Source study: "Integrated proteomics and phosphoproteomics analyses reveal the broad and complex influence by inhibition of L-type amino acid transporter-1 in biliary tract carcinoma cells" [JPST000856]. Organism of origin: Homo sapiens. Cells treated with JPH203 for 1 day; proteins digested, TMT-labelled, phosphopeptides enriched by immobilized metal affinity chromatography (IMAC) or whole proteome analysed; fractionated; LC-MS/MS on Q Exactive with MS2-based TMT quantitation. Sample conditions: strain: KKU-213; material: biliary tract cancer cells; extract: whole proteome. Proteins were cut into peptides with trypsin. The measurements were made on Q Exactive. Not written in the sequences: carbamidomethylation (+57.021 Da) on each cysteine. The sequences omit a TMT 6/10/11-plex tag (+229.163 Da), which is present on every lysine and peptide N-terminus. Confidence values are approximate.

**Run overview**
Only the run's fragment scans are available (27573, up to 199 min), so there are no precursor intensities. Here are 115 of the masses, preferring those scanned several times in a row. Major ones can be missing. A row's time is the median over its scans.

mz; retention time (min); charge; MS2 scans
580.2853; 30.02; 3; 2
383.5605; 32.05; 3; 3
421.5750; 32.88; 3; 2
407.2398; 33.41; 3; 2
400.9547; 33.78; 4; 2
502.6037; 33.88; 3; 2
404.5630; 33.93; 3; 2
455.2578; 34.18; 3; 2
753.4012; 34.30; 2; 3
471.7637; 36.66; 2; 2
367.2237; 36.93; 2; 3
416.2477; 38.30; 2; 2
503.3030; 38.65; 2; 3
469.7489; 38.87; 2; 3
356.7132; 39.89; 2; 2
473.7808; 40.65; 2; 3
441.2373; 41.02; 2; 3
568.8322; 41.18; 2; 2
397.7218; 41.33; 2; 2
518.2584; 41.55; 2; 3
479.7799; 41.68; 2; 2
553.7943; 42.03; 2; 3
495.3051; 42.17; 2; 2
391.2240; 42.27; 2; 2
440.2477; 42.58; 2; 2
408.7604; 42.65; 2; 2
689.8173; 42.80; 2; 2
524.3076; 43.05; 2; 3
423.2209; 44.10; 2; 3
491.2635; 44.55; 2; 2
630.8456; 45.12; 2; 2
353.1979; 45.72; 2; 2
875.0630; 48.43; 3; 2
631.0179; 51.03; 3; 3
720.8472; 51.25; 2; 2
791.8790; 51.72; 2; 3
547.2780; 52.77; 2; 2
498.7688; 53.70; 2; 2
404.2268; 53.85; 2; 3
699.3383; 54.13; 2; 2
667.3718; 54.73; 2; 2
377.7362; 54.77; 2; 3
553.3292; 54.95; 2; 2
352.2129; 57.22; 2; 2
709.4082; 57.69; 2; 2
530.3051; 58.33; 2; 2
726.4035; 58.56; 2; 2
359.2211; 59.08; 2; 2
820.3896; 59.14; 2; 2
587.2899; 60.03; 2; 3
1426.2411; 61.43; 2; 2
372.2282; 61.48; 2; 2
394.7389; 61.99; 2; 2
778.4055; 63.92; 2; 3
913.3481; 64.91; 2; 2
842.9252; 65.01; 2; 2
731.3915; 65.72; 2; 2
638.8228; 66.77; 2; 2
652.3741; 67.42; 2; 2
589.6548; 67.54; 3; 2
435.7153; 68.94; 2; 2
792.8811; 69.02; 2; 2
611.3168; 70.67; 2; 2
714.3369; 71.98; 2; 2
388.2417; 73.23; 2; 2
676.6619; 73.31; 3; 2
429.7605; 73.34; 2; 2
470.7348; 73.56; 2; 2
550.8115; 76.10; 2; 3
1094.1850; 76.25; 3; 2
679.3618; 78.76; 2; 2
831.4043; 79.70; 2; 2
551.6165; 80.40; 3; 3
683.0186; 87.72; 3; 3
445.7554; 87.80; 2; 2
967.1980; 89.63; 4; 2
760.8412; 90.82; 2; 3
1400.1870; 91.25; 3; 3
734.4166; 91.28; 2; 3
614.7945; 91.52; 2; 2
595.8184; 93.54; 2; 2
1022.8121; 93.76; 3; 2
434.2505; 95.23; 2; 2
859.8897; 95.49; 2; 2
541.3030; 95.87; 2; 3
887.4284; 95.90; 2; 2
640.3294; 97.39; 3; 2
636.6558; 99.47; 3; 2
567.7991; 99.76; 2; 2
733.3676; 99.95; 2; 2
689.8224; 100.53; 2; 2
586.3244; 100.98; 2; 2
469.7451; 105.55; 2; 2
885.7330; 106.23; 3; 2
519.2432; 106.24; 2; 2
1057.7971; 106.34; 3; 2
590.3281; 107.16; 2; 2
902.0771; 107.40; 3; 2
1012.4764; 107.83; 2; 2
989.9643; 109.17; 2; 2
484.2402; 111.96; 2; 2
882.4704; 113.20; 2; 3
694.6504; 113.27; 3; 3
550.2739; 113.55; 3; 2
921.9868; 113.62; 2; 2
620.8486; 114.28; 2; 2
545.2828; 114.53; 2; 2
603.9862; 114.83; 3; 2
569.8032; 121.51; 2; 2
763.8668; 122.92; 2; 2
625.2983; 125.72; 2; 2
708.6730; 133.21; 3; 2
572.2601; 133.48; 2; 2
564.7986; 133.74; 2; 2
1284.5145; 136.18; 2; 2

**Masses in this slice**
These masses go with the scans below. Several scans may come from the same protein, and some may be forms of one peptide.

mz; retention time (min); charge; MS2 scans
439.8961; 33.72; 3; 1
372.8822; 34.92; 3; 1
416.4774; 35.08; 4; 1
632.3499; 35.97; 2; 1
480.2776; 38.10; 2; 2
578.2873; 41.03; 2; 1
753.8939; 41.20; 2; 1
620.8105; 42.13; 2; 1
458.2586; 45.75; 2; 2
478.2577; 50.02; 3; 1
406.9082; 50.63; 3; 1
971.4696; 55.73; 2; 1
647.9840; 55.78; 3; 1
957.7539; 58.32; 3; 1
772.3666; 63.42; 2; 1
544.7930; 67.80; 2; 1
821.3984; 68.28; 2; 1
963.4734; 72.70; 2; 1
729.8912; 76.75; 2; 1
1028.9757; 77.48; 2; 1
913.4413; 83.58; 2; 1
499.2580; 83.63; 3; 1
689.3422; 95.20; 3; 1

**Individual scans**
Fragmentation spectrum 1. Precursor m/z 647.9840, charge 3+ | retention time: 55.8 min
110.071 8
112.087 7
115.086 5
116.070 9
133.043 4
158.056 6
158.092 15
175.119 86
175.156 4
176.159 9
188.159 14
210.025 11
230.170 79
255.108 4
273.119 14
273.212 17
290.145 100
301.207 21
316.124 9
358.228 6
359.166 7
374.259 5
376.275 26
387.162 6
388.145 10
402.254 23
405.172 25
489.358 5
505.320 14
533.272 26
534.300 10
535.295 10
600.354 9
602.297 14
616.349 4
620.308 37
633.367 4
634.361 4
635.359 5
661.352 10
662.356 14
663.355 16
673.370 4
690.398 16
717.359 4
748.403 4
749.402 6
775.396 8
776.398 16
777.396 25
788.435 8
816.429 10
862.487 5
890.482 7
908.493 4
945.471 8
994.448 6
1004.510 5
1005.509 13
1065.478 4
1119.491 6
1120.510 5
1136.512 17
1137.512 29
Best hit: STDSPVECM(+15.99)GQEK
Posterior probability: 0.99
Protein: Tissue factor (F3, P13726)
Peaks accounted for:
110.071 8 none
112.087 7 none
115.086 5 none
116.070 9 none
133.043 4 imm. C(cam)
158.056 6 none
158.092 15 none
175.119 86 none
175.156 4 none
176.159 9 none
188.159 14 none
210.025 11 none
230.170 79 tag ion
255.108 4 none
273.119 14 none
273.212 17 none
290.145 100 none
301.207 21 none
316.124 9 none
358.228 6 none
359.166 7 none
374.259 5 none
376.275 26 y1
387.162 6 none
388.145 10 none
402.254 23 none
405.172 25 none
489.358 5 none
505.320 14 y2
533.272 26 b3
534.300 10 none
535.295 10 none
600.354 9 none
602.297 14 b4-18
616.349 4 y3-17
620.308 37 b4
633.367 4 none
634.361 4 none
635.359 5 none
661.352 10 none
662.356 14 none
663.355 16 none
673.370 4 y4-17
690.398 16 y4
717.359 4 b5
748.403 4 none
749.402 6 none
775.396 8 none
776.398 16 none
777.396 25 none
788.435 8 a6
816.429 10 b6
862.487 5 none
890.482 7 none
908.493 4 none
945.471 8 b7
994.448 6 none
1004.510 5 none
1005.509 13 none
1065.478 4 none
1119.491 6 none
1120.510 5 none
1136.512 17 none
1137.512 29 none

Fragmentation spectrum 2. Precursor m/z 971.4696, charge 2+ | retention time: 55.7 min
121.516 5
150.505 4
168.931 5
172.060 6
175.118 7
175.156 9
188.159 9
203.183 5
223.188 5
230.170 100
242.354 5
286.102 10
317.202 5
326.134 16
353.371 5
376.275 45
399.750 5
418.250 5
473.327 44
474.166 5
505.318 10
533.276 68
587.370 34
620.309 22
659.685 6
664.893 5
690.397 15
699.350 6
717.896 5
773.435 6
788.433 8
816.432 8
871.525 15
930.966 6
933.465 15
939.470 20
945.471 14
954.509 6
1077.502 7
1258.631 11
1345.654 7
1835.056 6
Same neutral mass as scan 1, at another charge and at about the same time. Recurring here: scan 1's b3, b4, b6, b7, y1, y2 and y4.
Best hit: STDSPVECM(+15.99)GQEK
Posterior probability: 0.99
Protein: Tissue factor (F3, P13726)
Peaks accounted for:
121.516 5 none
150.505 4 none
168.931 5 none
172.060 6 none
175.118 7 none
175.156 9 none
188.159 9 none
203.183 5 none
223.188 5 none
230.170 100 tag ion
242.354 5 none
286.102 10 none
317.202 5 b1
326.134 16 none
353.371 5 none
376.275 45 y1
399.750 5 none
418.250 5 b2
473.327 44 none
474.166 5 none
505.318 10 y2
533.276 68 b3
587.370 34 none
620.309 22 b4
659.685 6 none
664.893 5 none
690.397 15 y4
699.350 6 b5-18
717.896 5 none
773.435 6 y5-64
788.433 8 a6
816.432 8 b6
871.525 15 none
930.966 6 none
933.465 15 y6-64
939.470 20 precursor-64^2
945.471 14 b7
954.509 6 none
1077.502 7 none
1258.631 11 y9-64
1345.654 7 y10-64
1835.056 6 none

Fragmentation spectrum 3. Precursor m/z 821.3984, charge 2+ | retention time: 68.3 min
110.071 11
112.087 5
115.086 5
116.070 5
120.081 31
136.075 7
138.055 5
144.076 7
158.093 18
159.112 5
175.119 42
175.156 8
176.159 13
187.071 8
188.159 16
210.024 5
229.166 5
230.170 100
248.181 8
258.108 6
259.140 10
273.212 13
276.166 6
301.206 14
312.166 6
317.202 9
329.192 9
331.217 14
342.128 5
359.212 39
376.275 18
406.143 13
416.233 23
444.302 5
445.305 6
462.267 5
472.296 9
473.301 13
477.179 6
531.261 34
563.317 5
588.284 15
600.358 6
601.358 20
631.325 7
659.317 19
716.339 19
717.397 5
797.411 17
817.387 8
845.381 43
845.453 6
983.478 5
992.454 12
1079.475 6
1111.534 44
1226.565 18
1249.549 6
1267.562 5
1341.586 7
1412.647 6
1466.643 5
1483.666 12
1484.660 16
Best hit: ADDGAGEFSTSVTR
Posterior probability: 0.99
Protein: Laminin subunit alpha-5 (LAMA5, O15230)
Peaks accounted for:
110.071 11 none
112.087 5 imm. R-17
115.086 5 none
116.070 5 none
120.081 31 imm. F
136.075 7 none
138.055 5 none
144.076 7 none
158.093 18 y1-17
159.112 5 none
175.119 42 y1
175.156 8 none
176.159 13 none
187.071 8 int GE
188.159 16 none
210.024 5 none
229.166 5 none
230.170 100 tag ion
248.181 8 none
258.108 6 int AGE
259.140 10 y2-17
273.212 13 a1
276.166 6 y2
301.206 14 b1
312.166 6 none
317.202 9 none
329.192 9 none
331.217 14 none
342.128 5 none
359.212 39 none
376.275 18 none
406.143 13 none
416.233 23 b2
444.302 5 none
445.305 6 none
462.267 5 y4
472.296 9 none
473.301 13 none
477.179 6 none
531.261 34 b3
563.317 5 y5
588.284 15 b4
600.358 6 none
601.358 20 none
631.325 7 a5
659.317 19 b5
716.339 19 b6
717.397 5 none
797.411 17 y7
817.387 8 a7
845.381 43 b7
845.453 6 none
983.478 5 y9
992.454 12 b8
1079.475 6 b9
1111.534 44 y11
1226.565 18 y12
1249.549 6 b11-18
1267.562 5 b11
1341.586 7 y13
1412.647 6 none
1466.643 5 none
1483.666 12 none
1484.660 16 none

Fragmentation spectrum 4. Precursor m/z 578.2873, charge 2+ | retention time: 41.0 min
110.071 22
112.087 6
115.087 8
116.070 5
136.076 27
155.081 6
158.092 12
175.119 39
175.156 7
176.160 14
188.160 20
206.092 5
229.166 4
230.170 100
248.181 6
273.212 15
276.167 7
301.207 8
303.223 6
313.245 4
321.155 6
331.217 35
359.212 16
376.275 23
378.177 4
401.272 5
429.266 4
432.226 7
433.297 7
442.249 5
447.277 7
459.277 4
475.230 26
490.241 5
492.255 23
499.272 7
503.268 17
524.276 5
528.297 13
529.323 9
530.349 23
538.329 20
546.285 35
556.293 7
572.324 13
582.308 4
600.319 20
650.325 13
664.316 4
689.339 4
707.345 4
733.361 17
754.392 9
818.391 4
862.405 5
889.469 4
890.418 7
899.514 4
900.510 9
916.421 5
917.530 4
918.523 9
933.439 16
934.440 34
Best hit: EM(+15.99)GTPGYR
Posterior probability: 0.99
Protein: Ribosomal protein uL30-like (RPL7L1, Q6DKI1)
Peaks accounted for:
110.071 22 none
112.087 6 imm. R-17
115.087 8 none
116.070 5 none
136.076 27 imm. Y
155.081 6 none
158.092 12 y1-17
175.119 39 y1
175.156 7 none
176.160 14 none
188.160 20 none
206.092 5 none
229.166 4 none
230.170 100 tag ion
248.181 6 none
273.212 15 none
276.167 7 none
301.207 8 none
303.223 6 none
313.245 4 none
321.155 6 y2-17
331.217 35 a1
359.212 16 b1
376.275 23 none
378.177 4 y3-17
401.272 5 none
429.266 4 none
432.226 7 none
433.297 7 none
442.249 5 b2-64
447.277 7 none
459.277 4 none
475.230 26 y4-17
490.241 5 none
492.255 23 y4
499.272 7 b3-64
503.268 17 none
524.276 5 none
528.297 13 none
529.323 9 none
530.349 23 none
538.329 20 none
546.285 35 precursor-64^2
556.293 7 none
572.324 13 none
582.308 4 none
600.319 20 b4-64
650.325 13 y6
664.316 4 b4
689.339 4 none
707.345 4 none
733.361 17 y7-64
754.392 9 b6-64
818.391 4 b6
862.405 5 none
889.469 4 none
890.418 7 none
899.514 4 none
900.510 9 none
916.421 5 none
917.530 4 none
918.523 9 none
933.439 16 none
934.440 34 none

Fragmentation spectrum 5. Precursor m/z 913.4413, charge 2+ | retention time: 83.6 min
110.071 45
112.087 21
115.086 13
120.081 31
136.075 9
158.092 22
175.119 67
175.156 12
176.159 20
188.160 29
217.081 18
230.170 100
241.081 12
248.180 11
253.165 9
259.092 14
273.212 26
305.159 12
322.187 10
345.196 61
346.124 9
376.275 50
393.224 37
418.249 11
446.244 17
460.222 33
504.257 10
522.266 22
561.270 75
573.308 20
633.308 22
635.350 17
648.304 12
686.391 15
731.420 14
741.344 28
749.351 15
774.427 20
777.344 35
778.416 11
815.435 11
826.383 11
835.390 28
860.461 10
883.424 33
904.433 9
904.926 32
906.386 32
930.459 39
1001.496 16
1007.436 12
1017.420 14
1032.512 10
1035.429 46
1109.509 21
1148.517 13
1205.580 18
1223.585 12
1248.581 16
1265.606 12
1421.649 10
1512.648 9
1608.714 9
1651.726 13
Best hit: DTDSEEEIREAFR
Posterior probability: 0.99
Protein: Calmodulin-1 (CALM1, P0DP23)
Peaks accounted for:
110.071 45 none
112.087 21 imm. R-17
115.086 13 none
120.081 31 imm. F
136.075 9 none
158.092 22 y1-17
175.119 67 y1
175.156 12 none
176.159 20 none
188.160 29 none
217.081 18 int TD
230.170 100 tag ion
241.081 12 int EE-18
248.180 11 none
253.165 9 none
259.092 14 int EE
273.212 26 none
305.159 12 y2-17
322.187 10 y2
345.196 61 b1
346.124 9 int SEE
376.275 50 none
393.224 37 y3
418.249 11 a2
446.244 17 b2
460.222 33 none
504.257 10 y4-18
522.266 22 y4
561.270 75 b3
573.308 20 none
633.308 22 y10^2
635.350 17 none
648.304 12 b4
686.391 15 none
731.420 14 none
741.344 28 y12^2
749.351 15 a5
774.427 20 y6-17
777.344 35 b5
778.416 11 none
815.435 11 none
826.383 11 b12^2
835.390 28 none
860.461 10 none
883.424 33 none
904.433 9 precursor-18^2
904.926 32 precursor-17^2
906.386 32 b6
930.459 39 none
1001.496 16 none
1007.436 12 a7
1017.420 14 b7-18
1032.512 10 y8-17
1035.429 46 b7
1109.509 21 none
1148.517 13 b8
1205.580 18 none
1223.585 12 none
1248.581 16 y10-17
1265.606 12 y10
1421.649 10 none
1512.648 9 none
1608.714 9 none
1651.726 13 none

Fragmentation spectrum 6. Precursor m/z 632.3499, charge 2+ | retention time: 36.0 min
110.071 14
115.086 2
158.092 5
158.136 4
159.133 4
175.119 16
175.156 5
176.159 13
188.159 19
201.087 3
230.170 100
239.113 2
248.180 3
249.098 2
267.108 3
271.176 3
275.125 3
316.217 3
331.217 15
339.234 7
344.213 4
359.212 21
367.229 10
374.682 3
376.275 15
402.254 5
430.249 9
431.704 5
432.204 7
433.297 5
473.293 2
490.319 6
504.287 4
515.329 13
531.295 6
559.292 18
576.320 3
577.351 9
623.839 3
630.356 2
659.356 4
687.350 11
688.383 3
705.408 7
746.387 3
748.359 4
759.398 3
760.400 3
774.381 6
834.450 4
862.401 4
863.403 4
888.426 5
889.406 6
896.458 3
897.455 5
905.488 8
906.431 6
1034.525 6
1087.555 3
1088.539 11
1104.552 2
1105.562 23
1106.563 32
Best hit: EAEQSNK
Posterior probability: 0.99
Protein: Zinc finger protein 318 (ZNF318, Q5VUA4)
Peaks accounted for:
110.071 14 none
115.086 2 none
158.092 5 none
158.136 4 none
159.133 4 none
175.119 16 none
175.156 5 none
176.159 13 none
188.159 19 none
201.087 3 none
230.170 100 tag ion
239.113 2 none
248.180 3 none
249.098 2 none
267.108 3 none
271.176 3 none
275.125 3 none
316.217 3 none
331.217 15 a1
339.234 7 none
344.213 4 none
359.212 21 b1
367.229 10 none
374.682 3 none
376.275 15 y1
402.254 5 a2
430.249 9 b2
431.704 5 none
432.204 7 none
433.297 5 none
473.293 2 y2-17
490.319 6 y2
504.287 4 none
515.329 13 none
531.295 6 a3
559.292 18 b3
576.320 3 none
577.351 9 y3
623.839 3 precursor-17^2
630.356 2 none
659.356 4 a4
687.350 11 b4
688.383 3 y4-17
705.408 7 y4
746.387 3 a5
748.359 4 none
759.398 3 none
760.400 3 none
774.381 6 b5
834.450 4 y5
862.401 4 none
863.403 4 none
888.426 5 b6
889.406 6 none
896.458 3 none
897.455 5 none
905.488 8 y6
906.431 6 none
1034.525 6 none
1087.555 3 none
1088.539 11 none
1104.552 2 none
1105.562 23 none
1106.563 32 none

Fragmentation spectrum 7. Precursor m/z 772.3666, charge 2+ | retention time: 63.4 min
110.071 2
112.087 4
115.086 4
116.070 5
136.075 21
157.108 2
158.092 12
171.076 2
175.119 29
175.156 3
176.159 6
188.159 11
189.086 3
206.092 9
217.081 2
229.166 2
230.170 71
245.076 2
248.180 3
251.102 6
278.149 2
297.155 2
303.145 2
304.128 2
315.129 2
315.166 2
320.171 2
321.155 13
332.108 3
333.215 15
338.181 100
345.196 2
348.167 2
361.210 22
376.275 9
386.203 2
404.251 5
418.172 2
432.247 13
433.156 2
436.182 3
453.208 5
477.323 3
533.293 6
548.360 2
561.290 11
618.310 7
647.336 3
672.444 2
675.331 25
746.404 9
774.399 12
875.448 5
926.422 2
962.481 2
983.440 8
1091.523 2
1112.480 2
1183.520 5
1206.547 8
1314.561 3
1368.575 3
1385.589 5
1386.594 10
Best hit: MAEGGVTSEDYR
Posterior probability: 0.99
Protein: Ataxin-3 (ATXN3, P54252)
Peaks accounted for:
110.071 2 none
112.087 4 imm. R-17
115.086 4 none
116.070 5 none
136.075 21 imm. Y
157.108 2 y1-18
158.092 12 y1-17
171.076 2 int TS-18
175.119 29 y1
175.156 3 none
176.159 6 none
188.159 11 none
189.086 3 int TS
206.092 9 none
217.081 2 int SE
229.166 2 none
230.170 71 tag ion
245.076 2 int ED
248.180 3 none
251.102 6 none
278.149 2 none
297.155 2 none
303.145 2 none
304.128 2 none
315.129 2 int AEGG
315.166 2 int GGVT
320.171 2 y2-18
321.155 13 y2-17
332.108 3 int SED
333.215 15 a1
338.181 100 y2
345.196 2 none
348.167 2 none
361.210 22 b1
376.275 9 none
386.203 2 none
404.251 5 a2
418.172 2 none
432.247 13 b2
433.156 2 int TSED
436.182 3 y3-17
453.208 5 y3
477.323 3 none
533.293 6 a3
548.360 2 none
561.290 11 b3
618.310 7 b4
647.336 3 a5
672.444 2 none
675.331 25 b5
746.404 9 a6
774.399 12 b6
875.448 5 b7
926.422 2 y8
962.481 2 b8
983.440 8 y9
1091.523 2 b9
1112.480 2 y10
1183.520 5 y11
1206.547 8 b10
1314.561 3 none
1368.575 3 none
1385.589 5 none
1386.594 10 none

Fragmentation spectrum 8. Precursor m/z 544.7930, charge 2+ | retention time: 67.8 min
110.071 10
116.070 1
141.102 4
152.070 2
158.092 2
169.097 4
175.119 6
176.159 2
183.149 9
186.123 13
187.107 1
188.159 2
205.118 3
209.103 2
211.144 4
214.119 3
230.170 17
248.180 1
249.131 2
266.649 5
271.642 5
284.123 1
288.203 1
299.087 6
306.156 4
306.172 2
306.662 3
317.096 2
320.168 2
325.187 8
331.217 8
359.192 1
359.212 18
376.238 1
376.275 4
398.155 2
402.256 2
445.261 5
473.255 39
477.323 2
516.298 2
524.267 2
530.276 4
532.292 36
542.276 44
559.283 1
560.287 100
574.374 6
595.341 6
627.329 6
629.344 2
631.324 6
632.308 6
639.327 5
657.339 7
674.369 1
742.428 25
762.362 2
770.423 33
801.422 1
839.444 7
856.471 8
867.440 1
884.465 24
Best hit: ENSPLNVS
Posterior probability: 0.99
Protein: Tissue factor (F3, P13726)
Peaks accounted for:
110.071 10 none
116.070 1 none
141.102 4 none
152.070 2 none
158.092 2 none
169.097 4 none
175.119 6 none
176.159 2 none
183.149 9 int PL-28
186.123 13 int NV-28
187.107 1 y2-18
188.159 2 none
205.118 3 y2
209.103 2 none
211.144 4 int PL
214.119 3 int NV
230.170 17 tag ion
248.180 1 none
249.131 2 none
266.649 5 none
271.642 5 none
284.123 1 none
288.203 1 none
299.087 6 none
306.156 4 none
306.172 2 none
306.662 3 none
317.096 2 none
320.168 2 none
325.187 8 int PLN
331.217 8 a1
359.192 1 none
359.212 18 b1
376.238 1 none
376.275 4 none
398.155 2 none
402.256 2 none
445.261 5 a2
473.255 39 b2
477.323 2 none
516.298 2 none
524.267 2 none
530.276 4 none
532.292 36 a3
542.276 44 b3-18
559.283 1 none
560.287 100 b3
574.374 6 none
595.341 6 none
627.329 6 none
629.344 2 a4
631.324 6 none
632.308 6 none
639.327 5 b4-18
657.339 7 b4
674.369 1 none
742.428 25 a5
762.362 2 none
770.423 33 b5
801.422 1 none
839.444 7 none
856.471 8 a6
867.440 1 b6-17
884.465 24 b6

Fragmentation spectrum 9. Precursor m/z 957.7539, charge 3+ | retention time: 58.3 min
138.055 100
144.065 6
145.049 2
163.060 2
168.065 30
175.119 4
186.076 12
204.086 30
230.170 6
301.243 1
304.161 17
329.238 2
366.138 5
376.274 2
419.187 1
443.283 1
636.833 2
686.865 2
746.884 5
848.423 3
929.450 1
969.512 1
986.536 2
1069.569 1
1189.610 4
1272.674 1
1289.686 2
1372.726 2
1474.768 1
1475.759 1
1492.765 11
Best hit: VN(+1581.56)VTVEDER
Posterior probability: 0.90
Protein: Tissue factor (F3, P13726)
Peaks accounted for:
138.055 100 HexNAc fragment oxonium
144.065 6 HexNAc fragment oxonium
145.049 2 none
163.060 2 none
168.065 30 HexNAc-2H2O oxonium
175.119 4 y1
186.076 12 HexNAc-H2O oxonium
204.086 30 HexNAc oxonium
230.170 6 tag ion
301.243 1 a1
304.161 17 y2
329.238 2 b1
366.138 5 HexHexNAc oxonium
376.274 2 none
419.187 1 y3
443.283 1 b2
636.833 2 none
686.865 2 none
746.884 5 Y1^2
848.423 3 Y2^2
929.450 1 Y3^2
969.512 1 b7-17
986.536 2 b7
1069.569 1 none
1189.610 4 none
1272.674 1 none
1289.686 2 Y0
1372.726 2 none
1474.768 1 none
1475.759 1 none
1492.765 11 Y1

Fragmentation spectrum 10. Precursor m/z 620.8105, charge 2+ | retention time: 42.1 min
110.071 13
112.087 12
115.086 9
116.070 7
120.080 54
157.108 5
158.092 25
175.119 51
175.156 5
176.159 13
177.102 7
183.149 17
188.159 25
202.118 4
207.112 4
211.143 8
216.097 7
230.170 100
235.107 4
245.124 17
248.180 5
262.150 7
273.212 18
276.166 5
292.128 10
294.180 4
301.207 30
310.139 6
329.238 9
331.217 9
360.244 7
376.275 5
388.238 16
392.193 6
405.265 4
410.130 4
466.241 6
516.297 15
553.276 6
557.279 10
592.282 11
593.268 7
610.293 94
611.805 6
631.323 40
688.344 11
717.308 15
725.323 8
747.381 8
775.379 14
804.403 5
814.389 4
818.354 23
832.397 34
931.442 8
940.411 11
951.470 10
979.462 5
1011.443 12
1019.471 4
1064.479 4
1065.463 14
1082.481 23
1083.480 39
Best hit: ASQDGSGFSR
Posterior probability: 0.99
Protein: Zinc finger protein 318 (ZNF318, Q5VUA4)
Peaks accounted for:
110.071 13 none
112.087 12 imm. R-17
115.086 9 none
116.070 7 none
120.080 54 imm. F
157.108 5 y1-18
158.092 25 y1-17
175.119 51 y1
175.156 5 none
176.159 13 none
177.102 7 none
183.149 17 none
188.159 25 none
202.118 4 none
207.112 4 int FS-28
211.143 8 none
216.097 7 int SQ
230.170 100 tag ion
235.107 4 int FS
245.124 17 y2-17
248.180 5 none
262.150 7 y2
273.212 18 a1
276.166 5 none
292.128 10 int SGF
294.180 4 none
301.207 30 b1
310.139 6 none
329.238 9 none
331.217 9 none
360.244 7 a2
376.275 5 none
388.238 16 b2
392.193 6 y3-17
405.265 4 none
410.130 4 none
466.241 6 y4
516.297 15 b3
553.276 6 y5
557.279 10 none
592.282 11 y6-18
593.268 7 y6-17
610.293 94 y6
611.805 6 precursor-18^2
631.323 40 b4
688.344 11 b5
717.308 15 none
725.323 8 y7
747.381 8 a6
775.379 14 b6
804.403 5 a7
814.389 4 b7-18
818.354 23 none
832.397 34 b7
931.442 8 none
940.411 11 y9
951.470 10 a8
979.462 5 b8
1011.443 12 none
1019.471 4 none
1064.479 4 none
1065.463 14 none
1082.481 23 none
1083.480 39 none

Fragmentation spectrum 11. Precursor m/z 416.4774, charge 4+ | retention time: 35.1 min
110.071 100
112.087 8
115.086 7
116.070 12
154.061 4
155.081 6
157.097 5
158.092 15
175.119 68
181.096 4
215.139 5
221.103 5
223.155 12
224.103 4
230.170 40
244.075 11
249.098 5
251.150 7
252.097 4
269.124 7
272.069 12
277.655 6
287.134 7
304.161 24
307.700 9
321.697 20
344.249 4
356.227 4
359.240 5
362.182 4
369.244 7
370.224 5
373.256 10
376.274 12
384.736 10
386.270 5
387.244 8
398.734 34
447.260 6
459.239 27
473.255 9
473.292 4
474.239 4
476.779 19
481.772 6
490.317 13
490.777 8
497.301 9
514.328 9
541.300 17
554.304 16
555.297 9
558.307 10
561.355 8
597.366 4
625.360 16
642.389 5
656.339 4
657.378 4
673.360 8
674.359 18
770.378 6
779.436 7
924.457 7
Best hit: RQQPGPSEHIER
Posterior probability: 0.99
Protein: Vasodilator-stimulated phosphoprotein (VASP, P50552)
Peaks accounted for:
110.071 100 imm. H
112.087 8 imm. R-17
115.086 7 none
116.070 12 none
154.061 4 none
155.081 6 int PG
157.097 5 none
158.092 15 y1-17
175.119 68 y1
181.096 4 none
215.139 5 none
221.103 5 none
223.155 12 int HI-28
224.103 4 none
230.170 40 tag ion
244.075 11 none
249.098 5 none
251.150 7 int HI
252.097 4 none
269.124 7 none
272.069 12 none
277.655 6 y4^2
287.134 7 y2-17
304.161 24 y2
307.700 9 none
321.697 20 b3^2
344.249 4 none
356.227 4 none
359.240 5 none
362.182 4 none
369.244 7 none
370.224 5 b4^2
373.256 10 none
376.274 12 none
384.736 10 none
386.270 5 b1
387.244 8 none
398.734 34 b5^2
447.260 6 b6^2
459.239 27 none
473.255 9 none
473.292 4 none
474.239 4 none
476.779 19 none
481.772 6 b7-18^2
490.317 13 none
490.777 8 b7^2
497.301 9 b2-17
514.328 9 b2
541.300 17 none
554.304 16 y4
555.297 9 b8^2
558.307 10 none
561.355 8 none
597.366 4 none
625.360 16 b3-17
642.389 5 b3
656.339 4 none
657.378 4 none
673.360 8 none
674.359 18 none
770.378 6 y6
779.436 7 b5-17
924.457 7 y8

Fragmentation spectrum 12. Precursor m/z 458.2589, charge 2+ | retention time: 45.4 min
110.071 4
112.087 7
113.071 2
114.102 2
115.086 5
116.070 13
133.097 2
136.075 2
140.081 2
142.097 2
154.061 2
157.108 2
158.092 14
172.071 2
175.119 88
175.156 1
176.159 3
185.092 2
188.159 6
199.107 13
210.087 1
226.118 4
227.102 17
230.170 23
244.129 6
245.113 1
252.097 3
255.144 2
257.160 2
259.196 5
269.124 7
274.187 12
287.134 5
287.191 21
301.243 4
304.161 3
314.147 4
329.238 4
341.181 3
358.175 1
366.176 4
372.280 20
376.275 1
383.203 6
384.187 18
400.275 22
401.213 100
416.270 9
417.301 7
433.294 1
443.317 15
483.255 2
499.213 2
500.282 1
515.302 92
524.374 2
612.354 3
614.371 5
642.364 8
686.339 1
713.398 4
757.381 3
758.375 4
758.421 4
Best hit: unassigned

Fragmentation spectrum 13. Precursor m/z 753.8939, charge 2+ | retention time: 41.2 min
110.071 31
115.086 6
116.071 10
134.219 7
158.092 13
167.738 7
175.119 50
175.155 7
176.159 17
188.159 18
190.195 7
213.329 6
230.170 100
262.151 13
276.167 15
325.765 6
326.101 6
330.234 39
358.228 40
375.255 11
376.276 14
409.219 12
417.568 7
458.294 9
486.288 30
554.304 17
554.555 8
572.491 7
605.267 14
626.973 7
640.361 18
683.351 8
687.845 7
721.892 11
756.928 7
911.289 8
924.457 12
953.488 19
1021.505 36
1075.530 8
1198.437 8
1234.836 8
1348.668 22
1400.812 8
Compared with scan 11, this peptide measures about 156.11 Da lighter. Recurring here: that scan's y1, y4 and y8. Moved by the same mass: scan 11's b2 to 358.228 (b1 here), b3 to 486.288 (b2 here).
Best hit: QQPGPSEHIER
Posterior probability: 0.99
Protein: Vasodilator-stimulated phosphoprotein (VASP, P50552)
Peaks accounted for:
110.071 31 imm. H
115.086 6 none
116.071 10 none
134.219 7 none
158.092 13 y1-17
167.738 7 none
175.119 50 y1
175.155 7 none
176.159 17 none
188.159 18 none
190.195 7 none
213.329 6 none
230.170 100 tag ion
262.151 13 none
276.167 15 none
325.765 6 none
326.101 6 none
330.234 39 a1
358.228 40 b1
375.255 11 none
376.276 14 none
409.219 12 none
417.568 7 none
458.294 9 a2
486.288 30 b2
554.304 17 y4
554.555 8 none
572.491 7 none
605.267 14 int PGPSEH
626.973 7 none
640.361 18 b4
683.351 8 y5
687.845 7 none
721.892 11 none
756.928 7 none
911.289 8 none
924.457 12 y8
953.488 19 b7
1021.505 36 y9
1075.530 8 none
1198.437 8 none
1234.836 8 none
1348.668 22 none
1400.812 8 none

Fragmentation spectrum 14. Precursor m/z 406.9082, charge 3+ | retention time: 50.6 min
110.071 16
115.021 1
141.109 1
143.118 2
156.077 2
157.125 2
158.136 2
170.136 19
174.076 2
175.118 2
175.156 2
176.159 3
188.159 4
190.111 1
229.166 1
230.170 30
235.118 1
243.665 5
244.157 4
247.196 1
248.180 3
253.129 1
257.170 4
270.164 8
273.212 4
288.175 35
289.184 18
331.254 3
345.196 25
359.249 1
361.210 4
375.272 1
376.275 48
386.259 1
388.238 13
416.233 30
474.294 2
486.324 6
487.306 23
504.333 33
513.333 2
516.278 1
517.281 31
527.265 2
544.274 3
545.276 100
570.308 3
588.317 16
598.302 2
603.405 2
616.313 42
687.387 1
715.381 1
Best hit: DAEAVQK
Posterior probability: 0.99
Protein: Mitochondrial import receptor subunit TOM20 homolog (TOMM20, Q15388)
Peaks accounted for:
110.071 16 none
115.021 1 none
141.109 1 none
143.118 2 none
156.077 2 none
157.125 2 none
158.136 2 none
170.136 19 none
174.076 2 none
175.118 2 none
175.156 2 none
176.159 3 none
188.159 4 none
190.111 1 none
229.166 1 none
230.170 30 tag ion
235.118 1 none
243.665 5 none
244.157 4 y2-17^2
247.196 1 none
248.180 3 none
253.129 1 none
257.170 4 none
270.164 8 none
273.212 4 none
288.175 35 none
289.184 18 none
331.254 3 none
345.196 25 b1
359.249 1 y1-17
361.210 4 none
375.272 1 none
376.275 48 y1
386.259 1 none
388.238 13 a2
416.233 30 b2
474.294 2 none
486.324 6 y2-18
487.306 23 y2-17
504.333 33 y2
513.333 2 none
516.278 1 none
517.281 31 a3
527.265 2 b3-18
544.274 3 none
545.276 100 b3
570.308 3 none
588.317 16 a4
598.302 2 b4-18
603.405 2 y3
616.313 42 b4
687.387 1 a5
715.381 1 b5

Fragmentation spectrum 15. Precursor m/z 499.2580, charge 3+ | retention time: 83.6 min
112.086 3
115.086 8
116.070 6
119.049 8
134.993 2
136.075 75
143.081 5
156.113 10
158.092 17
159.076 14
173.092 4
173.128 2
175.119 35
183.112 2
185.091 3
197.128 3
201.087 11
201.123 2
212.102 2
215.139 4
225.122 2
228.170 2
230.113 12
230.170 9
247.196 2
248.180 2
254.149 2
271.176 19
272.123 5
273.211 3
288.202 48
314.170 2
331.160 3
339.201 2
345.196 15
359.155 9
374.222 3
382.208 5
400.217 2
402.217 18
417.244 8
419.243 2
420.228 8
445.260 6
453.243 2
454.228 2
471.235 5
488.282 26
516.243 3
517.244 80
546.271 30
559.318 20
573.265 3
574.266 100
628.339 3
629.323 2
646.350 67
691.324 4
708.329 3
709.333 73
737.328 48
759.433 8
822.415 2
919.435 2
Best hit: DGN(+0.98)GYISAAELR
Posterior probability: 0.99
Protein: Calmodulin-1 (CALM1, P0DP23)
Peaks accounted for:
112.086 3 imm. R-17
115.086 8 int AA-28
116.070 6 none
119.049 8 none
134.993 2 none
136.075 75 imm. Y
143.081 5 int AA
156.113 10 none
158.092 17 y1-17
159.076 14 int SA
173.092 4 int AE-28
173.128 2 int IS-28
175.119 35 y1
183.112 2 int IS-18
185.091 3 none
197.128 3 none
201.087 11 int AE
201.123 2 int IS
212.102 2 int SAA-18
215.139 4 none
225.122 2 none
228.170 2 none
230.113 12 int SAA
230.170 9 tag ion
247.196 2 none
248.180 2 none
254.149 2 none
271.176 19 y2-17
272.123 5 int AAE
273.211 3 none
288.202 48 y2
314.170 2 int AEL
331.160 3 none
339.201 2 none
345.196 15 b1
359.155 9 int SAAE
374.222 3 a2
382.208 5 none
400.217 2 y3-17
402.217 18 b2
417.244 8 y3
419.243 2 none
420.228 8 none
445.260 6 none
453.243 2 y8-17^2
454.228 2 none
471.235 5 none
488.282 26 y4
516.243 3 none
517.244 80 b3
546.271 30 a4
559.318 20 y5
573.265 3 none
574.266 100 b4
628.339 3 y6-18
629.323 2 y6-17
646.350 67 y6
691.324 4 none
708.329 3 none
709.333 73 a5
737.328 48 b5
759.433 8 y7
822.415 2 none
919.435 2 b7-18

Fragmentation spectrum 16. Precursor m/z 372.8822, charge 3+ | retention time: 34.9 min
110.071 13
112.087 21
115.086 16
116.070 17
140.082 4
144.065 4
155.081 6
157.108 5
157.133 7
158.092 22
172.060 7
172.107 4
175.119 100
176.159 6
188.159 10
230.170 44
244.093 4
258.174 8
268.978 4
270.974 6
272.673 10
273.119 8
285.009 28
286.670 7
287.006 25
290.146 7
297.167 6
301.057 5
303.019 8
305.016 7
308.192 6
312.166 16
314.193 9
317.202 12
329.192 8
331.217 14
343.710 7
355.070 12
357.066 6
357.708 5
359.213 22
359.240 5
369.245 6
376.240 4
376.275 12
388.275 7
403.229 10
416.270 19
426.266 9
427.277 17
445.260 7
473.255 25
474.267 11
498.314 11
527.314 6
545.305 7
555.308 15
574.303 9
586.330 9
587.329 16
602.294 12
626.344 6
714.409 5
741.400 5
Best hit: RGQ(+0.98)AALDR
Posterior probability: 0.90
Protein: Large ribosomal subunit protein uL13 (RPL13A, P40429)
Peaks accounted for:
110.071 13 none
112.087 21 imm. R-17
115.086 16 none
116.070 17 none
140.082 4 none
144.065 4 none
155.081 6 none
157.108 5 y1-18
157.133 7 none
158.092 22 y1-17
172.060 7 none
172.107 4 none
175.119 100 y1
176.159 6 none
188.159 10 none
230.170 44 tag ion
244.093 4 none
258.174 8 none
268.978 4 none
270.974 6 none
272.673 10 none
273.119 8 y2-17
285.009 28 none
286.670 7 b3^2
287.006 25 none
290.146 7 y2
297.167 6 none
301.057 5 none
303.019 8 none
305.016 7 none
308.192 6 none
312.166 16 none
314.193 9 none
317.202 12 none
329.192 8 none
331.217 14 none
343.710 7 none
355.070 12 none
357.066 6 none
357.708 5 b5^2
359.213 22 none
359.240 5 none
369.245 6 none
376.240 4 none
376.275 12 none
388.275 7 none
403.229 10 y3
416.270 19 none
426.266 9 b2-17
427.277 17 none
445.260 7 none
473.255 25 none
474.267 11 y4
498.314 11 none
527.314 6 none
545.305 7 y5
555.308 15 b3-17
574.303 9 none
586.330 9 none
587.329 16 none
602.294 12 none
626.344 6 b4-17
714.409 5 b5
741.400 5 none

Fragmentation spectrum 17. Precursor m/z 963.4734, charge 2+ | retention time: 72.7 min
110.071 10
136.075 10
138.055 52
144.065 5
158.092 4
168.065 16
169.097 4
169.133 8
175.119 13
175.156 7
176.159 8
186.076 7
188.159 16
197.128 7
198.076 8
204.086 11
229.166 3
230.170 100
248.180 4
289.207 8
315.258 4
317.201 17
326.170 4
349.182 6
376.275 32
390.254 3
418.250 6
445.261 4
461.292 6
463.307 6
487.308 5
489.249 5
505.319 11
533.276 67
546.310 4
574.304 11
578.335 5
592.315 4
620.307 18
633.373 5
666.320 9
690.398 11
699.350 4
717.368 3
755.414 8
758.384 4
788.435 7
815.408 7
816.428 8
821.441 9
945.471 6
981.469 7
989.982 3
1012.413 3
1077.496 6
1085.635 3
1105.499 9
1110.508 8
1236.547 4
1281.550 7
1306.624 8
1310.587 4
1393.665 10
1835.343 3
Compared with scan 2, this peptide measures about 15.99 Da lighter. Recurring here: that scan's b2, b3, b4, b6, b7, y1, y2 and y4.
Best hit: STDSPVECMGQEK
Posterior probability: 0.99
Protein: Tissue factor (F3, P13726)
Peaks accounted for:
110.071 10 none
136.075 10 none
138.055 52 none
144.065 5 none
158.092 4 none
168.065 16 none
169.097 4 none
169.133 8 none
175.119 13 none
175.156 7 none
176.159 8 none
186.076 7 none
188.159 16 none
197.128 7 none
198.076 8 none
204.086 11 none
229.166 3 none
230.170 100 tag ion
248.180 4 none
289.207 8 a1
315.258 4 none
317.201 17 b1
326.170 4 int PVE
349.182 6 none
376.275 32 y1
390.254 3 a2
418.250 6 b2
445.261 4 none
461.292 6 none
463.307 6 none
487.308 5 y2-18
489.249 5 none
505.319 11 y2
533.276 67 b3
546.310 4 none
574.304 11 none
578.335 5 none
592.315 4 a4
620.307 18 b4
633.373 5 y3
666.320 9 none
690.398 11 y4
699.350 4 b5-18
717.368 3 b5
755.414 8 none
758.384 4 none
788.435 7 a6
815.408 7 none
816.428 8 b6
821.441 9 y5
945.471 6 b7
981.469 7 y6
989.982 3 none
1012.413 3 none
1077.496 6 none
1085.635 3 none
1105.499 9 b8
1110.508 8 y7
1236.547 4 b9
1281.550 7 none
1306.624 8 y9
1310.587 4 none
1393.665 10 y10
1835.343 3 none

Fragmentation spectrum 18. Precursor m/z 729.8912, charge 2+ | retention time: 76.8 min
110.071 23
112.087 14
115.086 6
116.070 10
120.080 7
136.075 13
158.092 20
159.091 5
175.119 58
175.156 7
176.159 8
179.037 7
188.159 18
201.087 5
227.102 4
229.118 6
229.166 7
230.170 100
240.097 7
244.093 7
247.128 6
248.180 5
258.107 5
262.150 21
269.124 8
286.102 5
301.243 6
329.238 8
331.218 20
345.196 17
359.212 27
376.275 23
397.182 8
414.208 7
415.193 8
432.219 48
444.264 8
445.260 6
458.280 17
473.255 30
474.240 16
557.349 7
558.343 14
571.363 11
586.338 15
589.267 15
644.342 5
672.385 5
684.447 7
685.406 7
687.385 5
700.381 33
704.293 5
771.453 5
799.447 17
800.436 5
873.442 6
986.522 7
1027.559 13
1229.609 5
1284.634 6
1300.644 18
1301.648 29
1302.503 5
Best hit: ENINVLDQER
Posterior probability: 0.99
Protein: Serine/threonine-protein phosphatase 6 regulatory ankyrin repeat subunit C (ANKRD52, Q8NB46)
Peaks accounted for:
110.071 23 none
112.087 14 imm. R-17
115.086 6 none
116.070 10 none
120.080 7 none
136.075 13 none
158.092 20 y1-17
159.091 5 none
175.119 58 y1
175.156 7 none
176.159 8 none
179.037 7 none
188.159 18 none
201.087 5 none
227.102 4 none
229.118 6 none
229.166 7 none
230.170 100 tag ion
240.097 7 none
244.093 7 none
247.128 6 none
248.180 5 none
258.107 5 none
262.150 21 none
269.124 8 none
286.102 5 none
301.243 6 none
329.238 8 none
331.218 20 a1
345.196 17 none
359.212 27 b1
376.275 23 none
397.182 8 none
414.208 7 y3-18
415.193 8 y3-17
432.219 48 y3
444.264 8 none
445.260 6 a2
458.280 17 none
473.255 30 b2
474.240 16 none
557.349 7 none
558.343 14 a3
571.363 11 none
586.338 15 b3
589.267 15 none
644.342 5 none
672.385 5 a4
684.447 7 none
685.406 7 none
687.385 5 none
700.381 33 b4
704.293 5 none
771.453 5 a5
799.447 17 b5
800.436 5 none
873.442 6 y7
986.522 7 y8
1027.559 13 b7
1229.609 5 none
1284.634 6 none
1300.644 18 none
1301.648 29 none
1302.503 5 none

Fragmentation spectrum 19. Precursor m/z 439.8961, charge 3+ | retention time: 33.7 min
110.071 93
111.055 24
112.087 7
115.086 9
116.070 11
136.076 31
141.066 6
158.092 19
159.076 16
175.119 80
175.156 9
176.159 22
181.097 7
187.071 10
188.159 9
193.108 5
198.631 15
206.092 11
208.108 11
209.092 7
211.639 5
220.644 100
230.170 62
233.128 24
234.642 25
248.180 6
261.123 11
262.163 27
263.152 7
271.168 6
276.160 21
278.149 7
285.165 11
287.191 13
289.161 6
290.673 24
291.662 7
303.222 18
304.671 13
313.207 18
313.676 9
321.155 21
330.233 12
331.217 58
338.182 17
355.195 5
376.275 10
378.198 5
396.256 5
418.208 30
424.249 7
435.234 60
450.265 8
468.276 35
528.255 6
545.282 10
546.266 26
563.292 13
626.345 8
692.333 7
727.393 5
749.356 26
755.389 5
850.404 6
Best hit: THTGEQPYR
Posterior probability: 0.99
Protein: Histone-lysine N-methyltransferase MECOM (MECOM, Q03112) (or a close relative)
Peaks accounted for:
110.071 93 imm. H
111.055 24 none
112.087 7 imm. R-17
115.086 9 none
116.070 11 none
136.076 31 imm. Y
141.066 6 int TG-18
158.092 19 y1-17
159.076 16 int TG
175.119 80 y1
175.156 9 none
176.159 22 none
181.097 7 none
187.071 10 int GE
188.159 9 none
193.108 5 none
198.631 15 none
206.092 11 none
208.108 11 none
209.092 7 none
211.639 5 none
220.644 100 none
230.170 62 tag ion
233.128 24 int PY-28
234.642 25 b2^2
248.180 6 none
261.123 11 int PY
262.163 27 none
263.152 7 none
271.168 6 none
276.160 21 b3-18^2
278.149 7 none
285.165 11 b3^2
287.191 13 none
289.161 6 none
290.673 24 none
291.662 7 none
303.222 18 a1
304.671 13 b4-18^2
313.207 18 none
313.676 9 b4^2
321.155 21 y2-17
330.233 12 none
331.217 58 b1
338.182 17 y2
355.195 5 none
376.275 10 none
378.198 5 b5^2
396.256 5 none
418.208 30 y3-17
424.249 7 none
435.234 60 y3
450.265 8 b2-18
468.276 35 b2
528.255 6 none
545.282 10 y4-18
546.266 26 y4-17
563.292 13 y4
626.345 8 b4
692.333 7 y5
727.393 5 a5
749.356 26 y6
755.389 5 b5
850.404 6 y7

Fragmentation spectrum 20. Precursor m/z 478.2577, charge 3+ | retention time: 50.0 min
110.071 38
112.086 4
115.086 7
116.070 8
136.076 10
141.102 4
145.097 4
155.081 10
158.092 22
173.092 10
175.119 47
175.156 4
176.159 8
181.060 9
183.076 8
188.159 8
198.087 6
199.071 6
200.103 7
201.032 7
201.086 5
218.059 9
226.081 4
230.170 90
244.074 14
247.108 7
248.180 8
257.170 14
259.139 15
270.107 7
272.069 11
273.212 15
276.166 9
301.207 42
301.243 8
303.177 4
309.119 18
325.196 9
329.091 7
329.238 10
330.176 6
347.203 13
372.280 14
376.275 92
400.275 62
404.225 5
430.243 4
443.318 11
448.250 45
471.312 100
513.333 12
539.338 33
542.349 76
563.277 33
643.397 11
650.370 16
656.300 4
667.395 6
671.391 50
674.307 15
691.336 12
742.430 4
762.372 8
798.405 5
Best hit: AVAAEAQDTATR
Posterior probability: 0.99
Protein: Laminin subunit alpha-5 (LAMA5, O15230)
Peaks accounted for:
110.071 38 none
112.086 4 imm. R-17
115.086 7 none
116.070 8 none
136.076 10 none
141.102 4 none
145.097 4 int TA-28
155.081 10 int TA-18
158.092 22 y1-17
173.092 10 int TA
175.119 47 y1
175.156 4 none
176.159 8 none
181.060 9 none
183.076 8 int AE-18
188.159 8 none
198.087 6 none
199.071 6 none
200.103 7 int AQ
201.032 7 none
201.086 5 int AE
218.059 9 none
226.081 4 none
230.170 90 tag ion
244.074 14 none
247.108 7 none
248.180 8 none
257.170 14 none
259.139 15 y2-17
270.107 7 none
272.069 11 none
273.212 15 a1
276.166 9 y2
301.207 42 b1
301.243 8 none
303.177 4 none
309.119 18 none
325.196 9 none
329.091 7 none
329.238 10 none
330.176 6 y3-17
347.203 13 y3
372.280 14 a2
376.275 92 none
400.275 62 b2
404.225 5 none
430.243 4 y4-18
443.318 11 a3
448.250 45 y4
471.312 100 b3
513.333 12 none
539.338 33 none
542.349 76 b4
563.277 33 y5
643.397 11 a5
650.370 16 none
656.300 4 none
667.395 6 none
671.391 50 b5
674.307 15 y6-17
691.336 12 y6
742.430 4 b6
762.372 8 y7
798.405 5 none

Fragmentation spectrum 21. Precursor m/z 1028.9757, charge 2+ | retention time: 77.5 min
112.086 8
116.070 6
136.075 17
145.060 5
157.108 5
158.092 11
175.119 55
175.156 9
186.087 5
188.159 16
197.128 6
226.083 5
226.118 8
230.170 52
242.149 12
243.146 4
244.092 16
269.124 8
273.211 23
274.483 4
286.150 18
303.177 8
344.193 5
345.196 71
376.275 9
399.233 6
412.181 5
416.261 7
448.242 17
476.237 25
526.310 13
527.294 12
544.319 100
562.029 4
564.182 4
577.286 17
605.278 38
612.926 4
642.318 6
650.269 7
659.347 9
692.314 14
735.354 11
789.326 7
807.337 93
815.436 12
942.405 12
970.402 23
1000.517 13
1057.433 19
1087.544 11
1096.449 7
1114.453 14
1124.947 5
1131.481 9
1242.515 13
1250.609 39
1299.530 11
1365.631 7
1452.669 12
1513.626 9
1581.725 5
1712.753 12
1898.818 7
Best hit: DMESDYSGQGVDQLQR
Posterior probability: 0.99
Protein: Thymidylate synthase (TYMS, P04818)
Peaks accounted for:
112.086 8 imm. R-17
116.070 6 none
136.075 17 imm. Y
145.060 5 int SG
157.108 5 y1-18
158.092 11 y1-17
175.119 55 y1
175.156 9 none
186.087 5 int GQ
188.159 16 none
197.128 6 none
226.083 5 none
226.118 8 none
230.170 52 tag ion
242.149 12 int QL
243.146 4 none
244.092 16 int DQ
269.124 8 none
273.211 23 none
274.483 4 none
286.150 18 y2-17
303.177 8 y2
344.193 5 none
345.196 71 b1
376.275 9 none
399.233 6 y3-17
412.181 5 none
416.261 7 y3
448.242 17 a2
476.237 25 b2
526.310 13 y4-18
527.294 12 y4-17
544.319 100 y4
562.029 4 none
564.182 4 none
577.286 17 a3
605.278 38 b3
612.926 4 none
642.318 6 y5-17
650.269 7 none
659.347 9 y5
692.314 14 b4
735.354 11 none
789.326 7 b5-18
807.337 93 b5
815.436 12 y7
942.405 12 a6
970.402 23 b6
1000.517 13 y9
1057.433 19 b7
1087.544 11 y10
1096.449 7 b8-18
1114.453 14 b8
1124.947 5 none
1131.481 9 none
1242.515 13 b9
1250.609 39 y11
1299.530 11 b10
1365.631 7 y12
1452.669 12 y13
1513.626 9 b12
1581.725 5 none
1712.753 12 y15
1898.818 7 none

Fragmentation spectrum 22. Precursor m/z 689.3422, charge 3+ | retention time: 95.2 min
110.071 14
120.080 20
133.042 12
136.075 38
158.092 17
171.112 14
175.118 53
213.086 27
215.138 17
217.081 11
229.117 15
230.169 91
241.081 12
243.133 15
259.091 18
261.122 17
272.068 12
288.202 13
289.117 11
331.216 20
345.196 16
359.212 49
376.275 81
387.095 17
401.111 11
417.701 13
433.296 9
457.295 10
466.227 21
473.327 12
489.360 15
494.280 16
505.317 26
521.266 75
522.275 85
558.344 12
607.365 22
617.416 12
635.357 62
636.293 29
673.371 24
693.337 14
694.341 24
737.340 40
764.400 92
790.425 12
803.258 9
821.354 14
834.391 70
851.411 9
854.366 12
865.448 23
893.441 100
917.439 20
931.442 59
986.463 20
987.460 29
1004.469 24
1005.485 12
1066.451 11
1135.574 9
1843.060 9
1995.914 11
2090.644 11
Best hit: EYIEELEPPTDSSTAR
Posterior probability: 0.99
Protein: Protein Hook homolog 2 (HOOK2, Q96ED9)
Peaks accounted for:
110.071 14 none
120.080 20 none
133.042 12 none
136.075 38 imm. Y
158.092 17 y1-17
171.112 14 none
175.118 53 y1
213.086 27 none
215.138 17 int IE-28
217.081 11 int TD
229.117 15 none
230.169 91 tag ion
241.081 12 int EE-18
243.133 15 int IE
259.091 18 int EE
261.122 17 none
272.068 12 none
288.202 13 none
289.117 11 none
331.216 20 a1
345.196 16 none
359.212 49 b1
376.275 81 none
387.095 17 none
401.111 11 none
417.701 13 y8^2
433.296 9 none
457.295 10 none
466.227 21 y9^2
473.327 12 none
489.360 15 none
494.280 16 a2
505.317 26 none
521.266 75 y5
522.275 85 b2
558.344 12 none
607.365 22 a3
617.416 12 none
635.357 62 b3
636.293 29 y6
673.371 24 none
693.337 14 none
694.341 24 none
737.340 40 y7
764.400 92 b4
790.425 12 none
803.258 9 none
821.354 14 none
834.391 70 y8
851.411 9 none
854.366 12 none
865.448 23 a5
893.441 100 b5
917.439 20 none
931.442 59 y9
986.463 20 none
987.460 29 none
1004.469 24 none
1005.485 12 none
1066.451 11 none
1135.574 9 b7
1843.060 9 none
1995.914 11 none
2090.644 11 none

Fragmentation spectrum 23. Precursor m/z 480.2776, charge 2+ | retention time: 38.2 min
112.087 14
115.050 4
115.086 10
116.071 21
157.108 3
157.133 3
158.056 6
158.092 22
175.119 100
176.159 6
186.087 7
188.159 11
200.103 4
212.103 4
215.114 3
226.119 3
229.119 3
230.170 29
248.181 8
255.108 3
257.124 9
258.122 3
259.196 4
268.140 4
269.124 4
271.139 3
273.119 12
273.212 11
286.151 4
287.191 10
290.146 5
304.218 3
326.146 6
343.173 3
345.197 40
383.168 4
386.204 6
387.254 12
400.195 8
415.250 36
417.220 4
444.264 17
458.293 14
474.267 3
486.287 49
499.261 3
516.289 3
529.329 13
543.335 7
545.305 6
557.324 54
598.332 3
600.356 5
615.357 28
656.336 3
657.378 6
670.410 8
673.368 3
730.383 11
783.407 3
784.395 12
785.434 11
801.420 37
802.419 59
Relative to scan 16, this peptide measures about 157.08 Da lighter. The peaks in common include scan 16's y1, y2, y4 and y5. Shifted by that mass: that scan's b5 to 557.324 (b4 here).
Best hit: GQAALDR
Posterior probability: 0.99
Protein: Large ribosomal subunit protein uL13 (RPL13A, P40429)
Peaks accounted for:
112.087 14 imm. R-17
115.050 4 none
115.086 10 none
116.071 21 none
157.108 3 y1-18
157.133 3 none
158.056 6 none
158.092 22 y1-17
175.119 100 y1
176.159 6 none
186.087 7 none
188.159 11 none
200.103 4 int QA
212.103 4 none
215.114 3 none
226.119 3 none
229.119 3 int LD
230.170 29 tag ion
248.181 8 none
255.108 3 none
257.124 9 none
258.122 3 none
259.196 4 a1
268.140 4 none
269.124 4 none
271.139 3 int QAA
273.119 12 y2-17
273.212 11 none
286.151 4 none
287.191 10 b1
290.146 5 y2
304.218 3 none
326.146 6 none
343.173 3 none
345.197 40 none
383.168 4 none
386.204 6 y3-17
387.254 12 a2
400.195 8 none
415.250 36 b2
417.220 4 none
444.264 17 none
458.293 14 a3
474.267 3 y4
486.287 49 b3
499.261 3 none
516.289 3 none
529.329 13 a4
543.335 7 none
545.305 6 y5
557.324 54 b4
598.332 3 none
600.356 5 none
615.357 28 none
656.336 3 y6-17
657.378 6 none
670.410 8 b5
673.368 3 y6
730.383 11 none
783.407 3 none
784.395 12 none
785.434 11 b6
801.420 37 none
802.419 59 none

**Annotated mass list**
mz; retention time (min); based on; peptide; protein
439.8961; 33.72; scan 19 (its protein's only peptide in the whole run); THTGEQPYR; MECOM (or a close relative) (rests on one peptide)
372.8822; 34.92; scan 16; RGQ(+0.98)AALDR; RPL13A
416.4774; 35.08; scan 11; RQQPGPSEHIER; VASP
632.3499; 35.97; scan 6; EAEQSNK; ZNF318
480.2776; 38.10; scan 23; GQAALDR; RPL13A
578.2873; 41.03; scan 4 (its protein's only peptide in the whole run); EM(+15.99)GTPGYR; RPL7L1 (rests on one peptide)
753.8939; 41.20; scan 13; QQPGPSEHIER; VASP
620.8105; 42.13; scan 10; ASQDGSGFSR; ZNF318
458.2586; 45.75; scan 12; unknown; -
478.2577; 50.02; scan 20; AVAAEAQDTATR; LAMA5
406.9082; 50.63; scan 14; DAEAVQK; TOMM20
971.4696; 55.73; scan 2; STDSPVECM(+15.99)GQEK; F3
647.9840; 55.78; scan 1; STDSPVECM(+15.99)GQEK; F3
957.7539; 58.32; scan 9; VN(+1581.56)VTVEDER; F3
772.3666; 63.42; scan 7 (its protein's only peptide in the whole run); MAEGGVTSEDYR; ATXN3 (rests on one peptide)
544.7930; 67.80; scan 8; ENSPLNVS; F3
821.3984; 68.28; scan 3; ADDGAGEFSTSVTR; LAMA5
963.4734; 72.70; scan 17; STDSPVECMGQEK; F3
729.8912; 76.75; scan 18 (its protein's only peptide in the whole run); ENINVLDQER; ANKRD52 (rests on one peptide)
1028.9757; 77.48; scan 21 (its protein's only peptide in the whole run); DMESDYSGQGVDQLQR; TYMS (rests on one peptide)
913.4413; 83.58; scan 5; DTDSEEEIREAFR; CALM1
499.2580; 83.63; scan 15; DGN(+0.98)GYISAAELR; CALM1
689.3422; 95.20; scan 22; EYIEELEPPTDSSTAR; HOOK2

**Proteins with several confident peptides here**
- Scans 1, 2, 8, 9 and 17: 3 peptides of Tissue factor (F3, P13726). These scans cover residues 155-163, 234-246 and 288-295 of its 295 residues.
- Scans 3 and 20: 2 peptides of Laminin subunit alpha-5 (LAMA5, O15230). These scans cover residues 2634-2645 and 3583-3596 of its 3695 residues.
- Scans 5 and 15: 2 peptides of Calmodulin-1 (CALM1, P0DP23). These scans cover residues 79-91 and 96-107 of its 149 residues.
- Scans 6 and 10: 2 peptides of Zinc finger protein 318 (ZNF318, Q5VUA4). These scans cover residues 500-509 and 1834-1840 of its 2279 residues.
- Scans 11 and 13: 2 peptides of Vasodilator-stimulated phosphoprotein (VASP, P50552). These scans cover residues 143-154 of its 380 residues.
- Scans 16 and 23: 2 peptides of Large ribosomal subunit protein uL13 (RPL13A, P40429). These scans cover residues 94-101 of its 203 residues.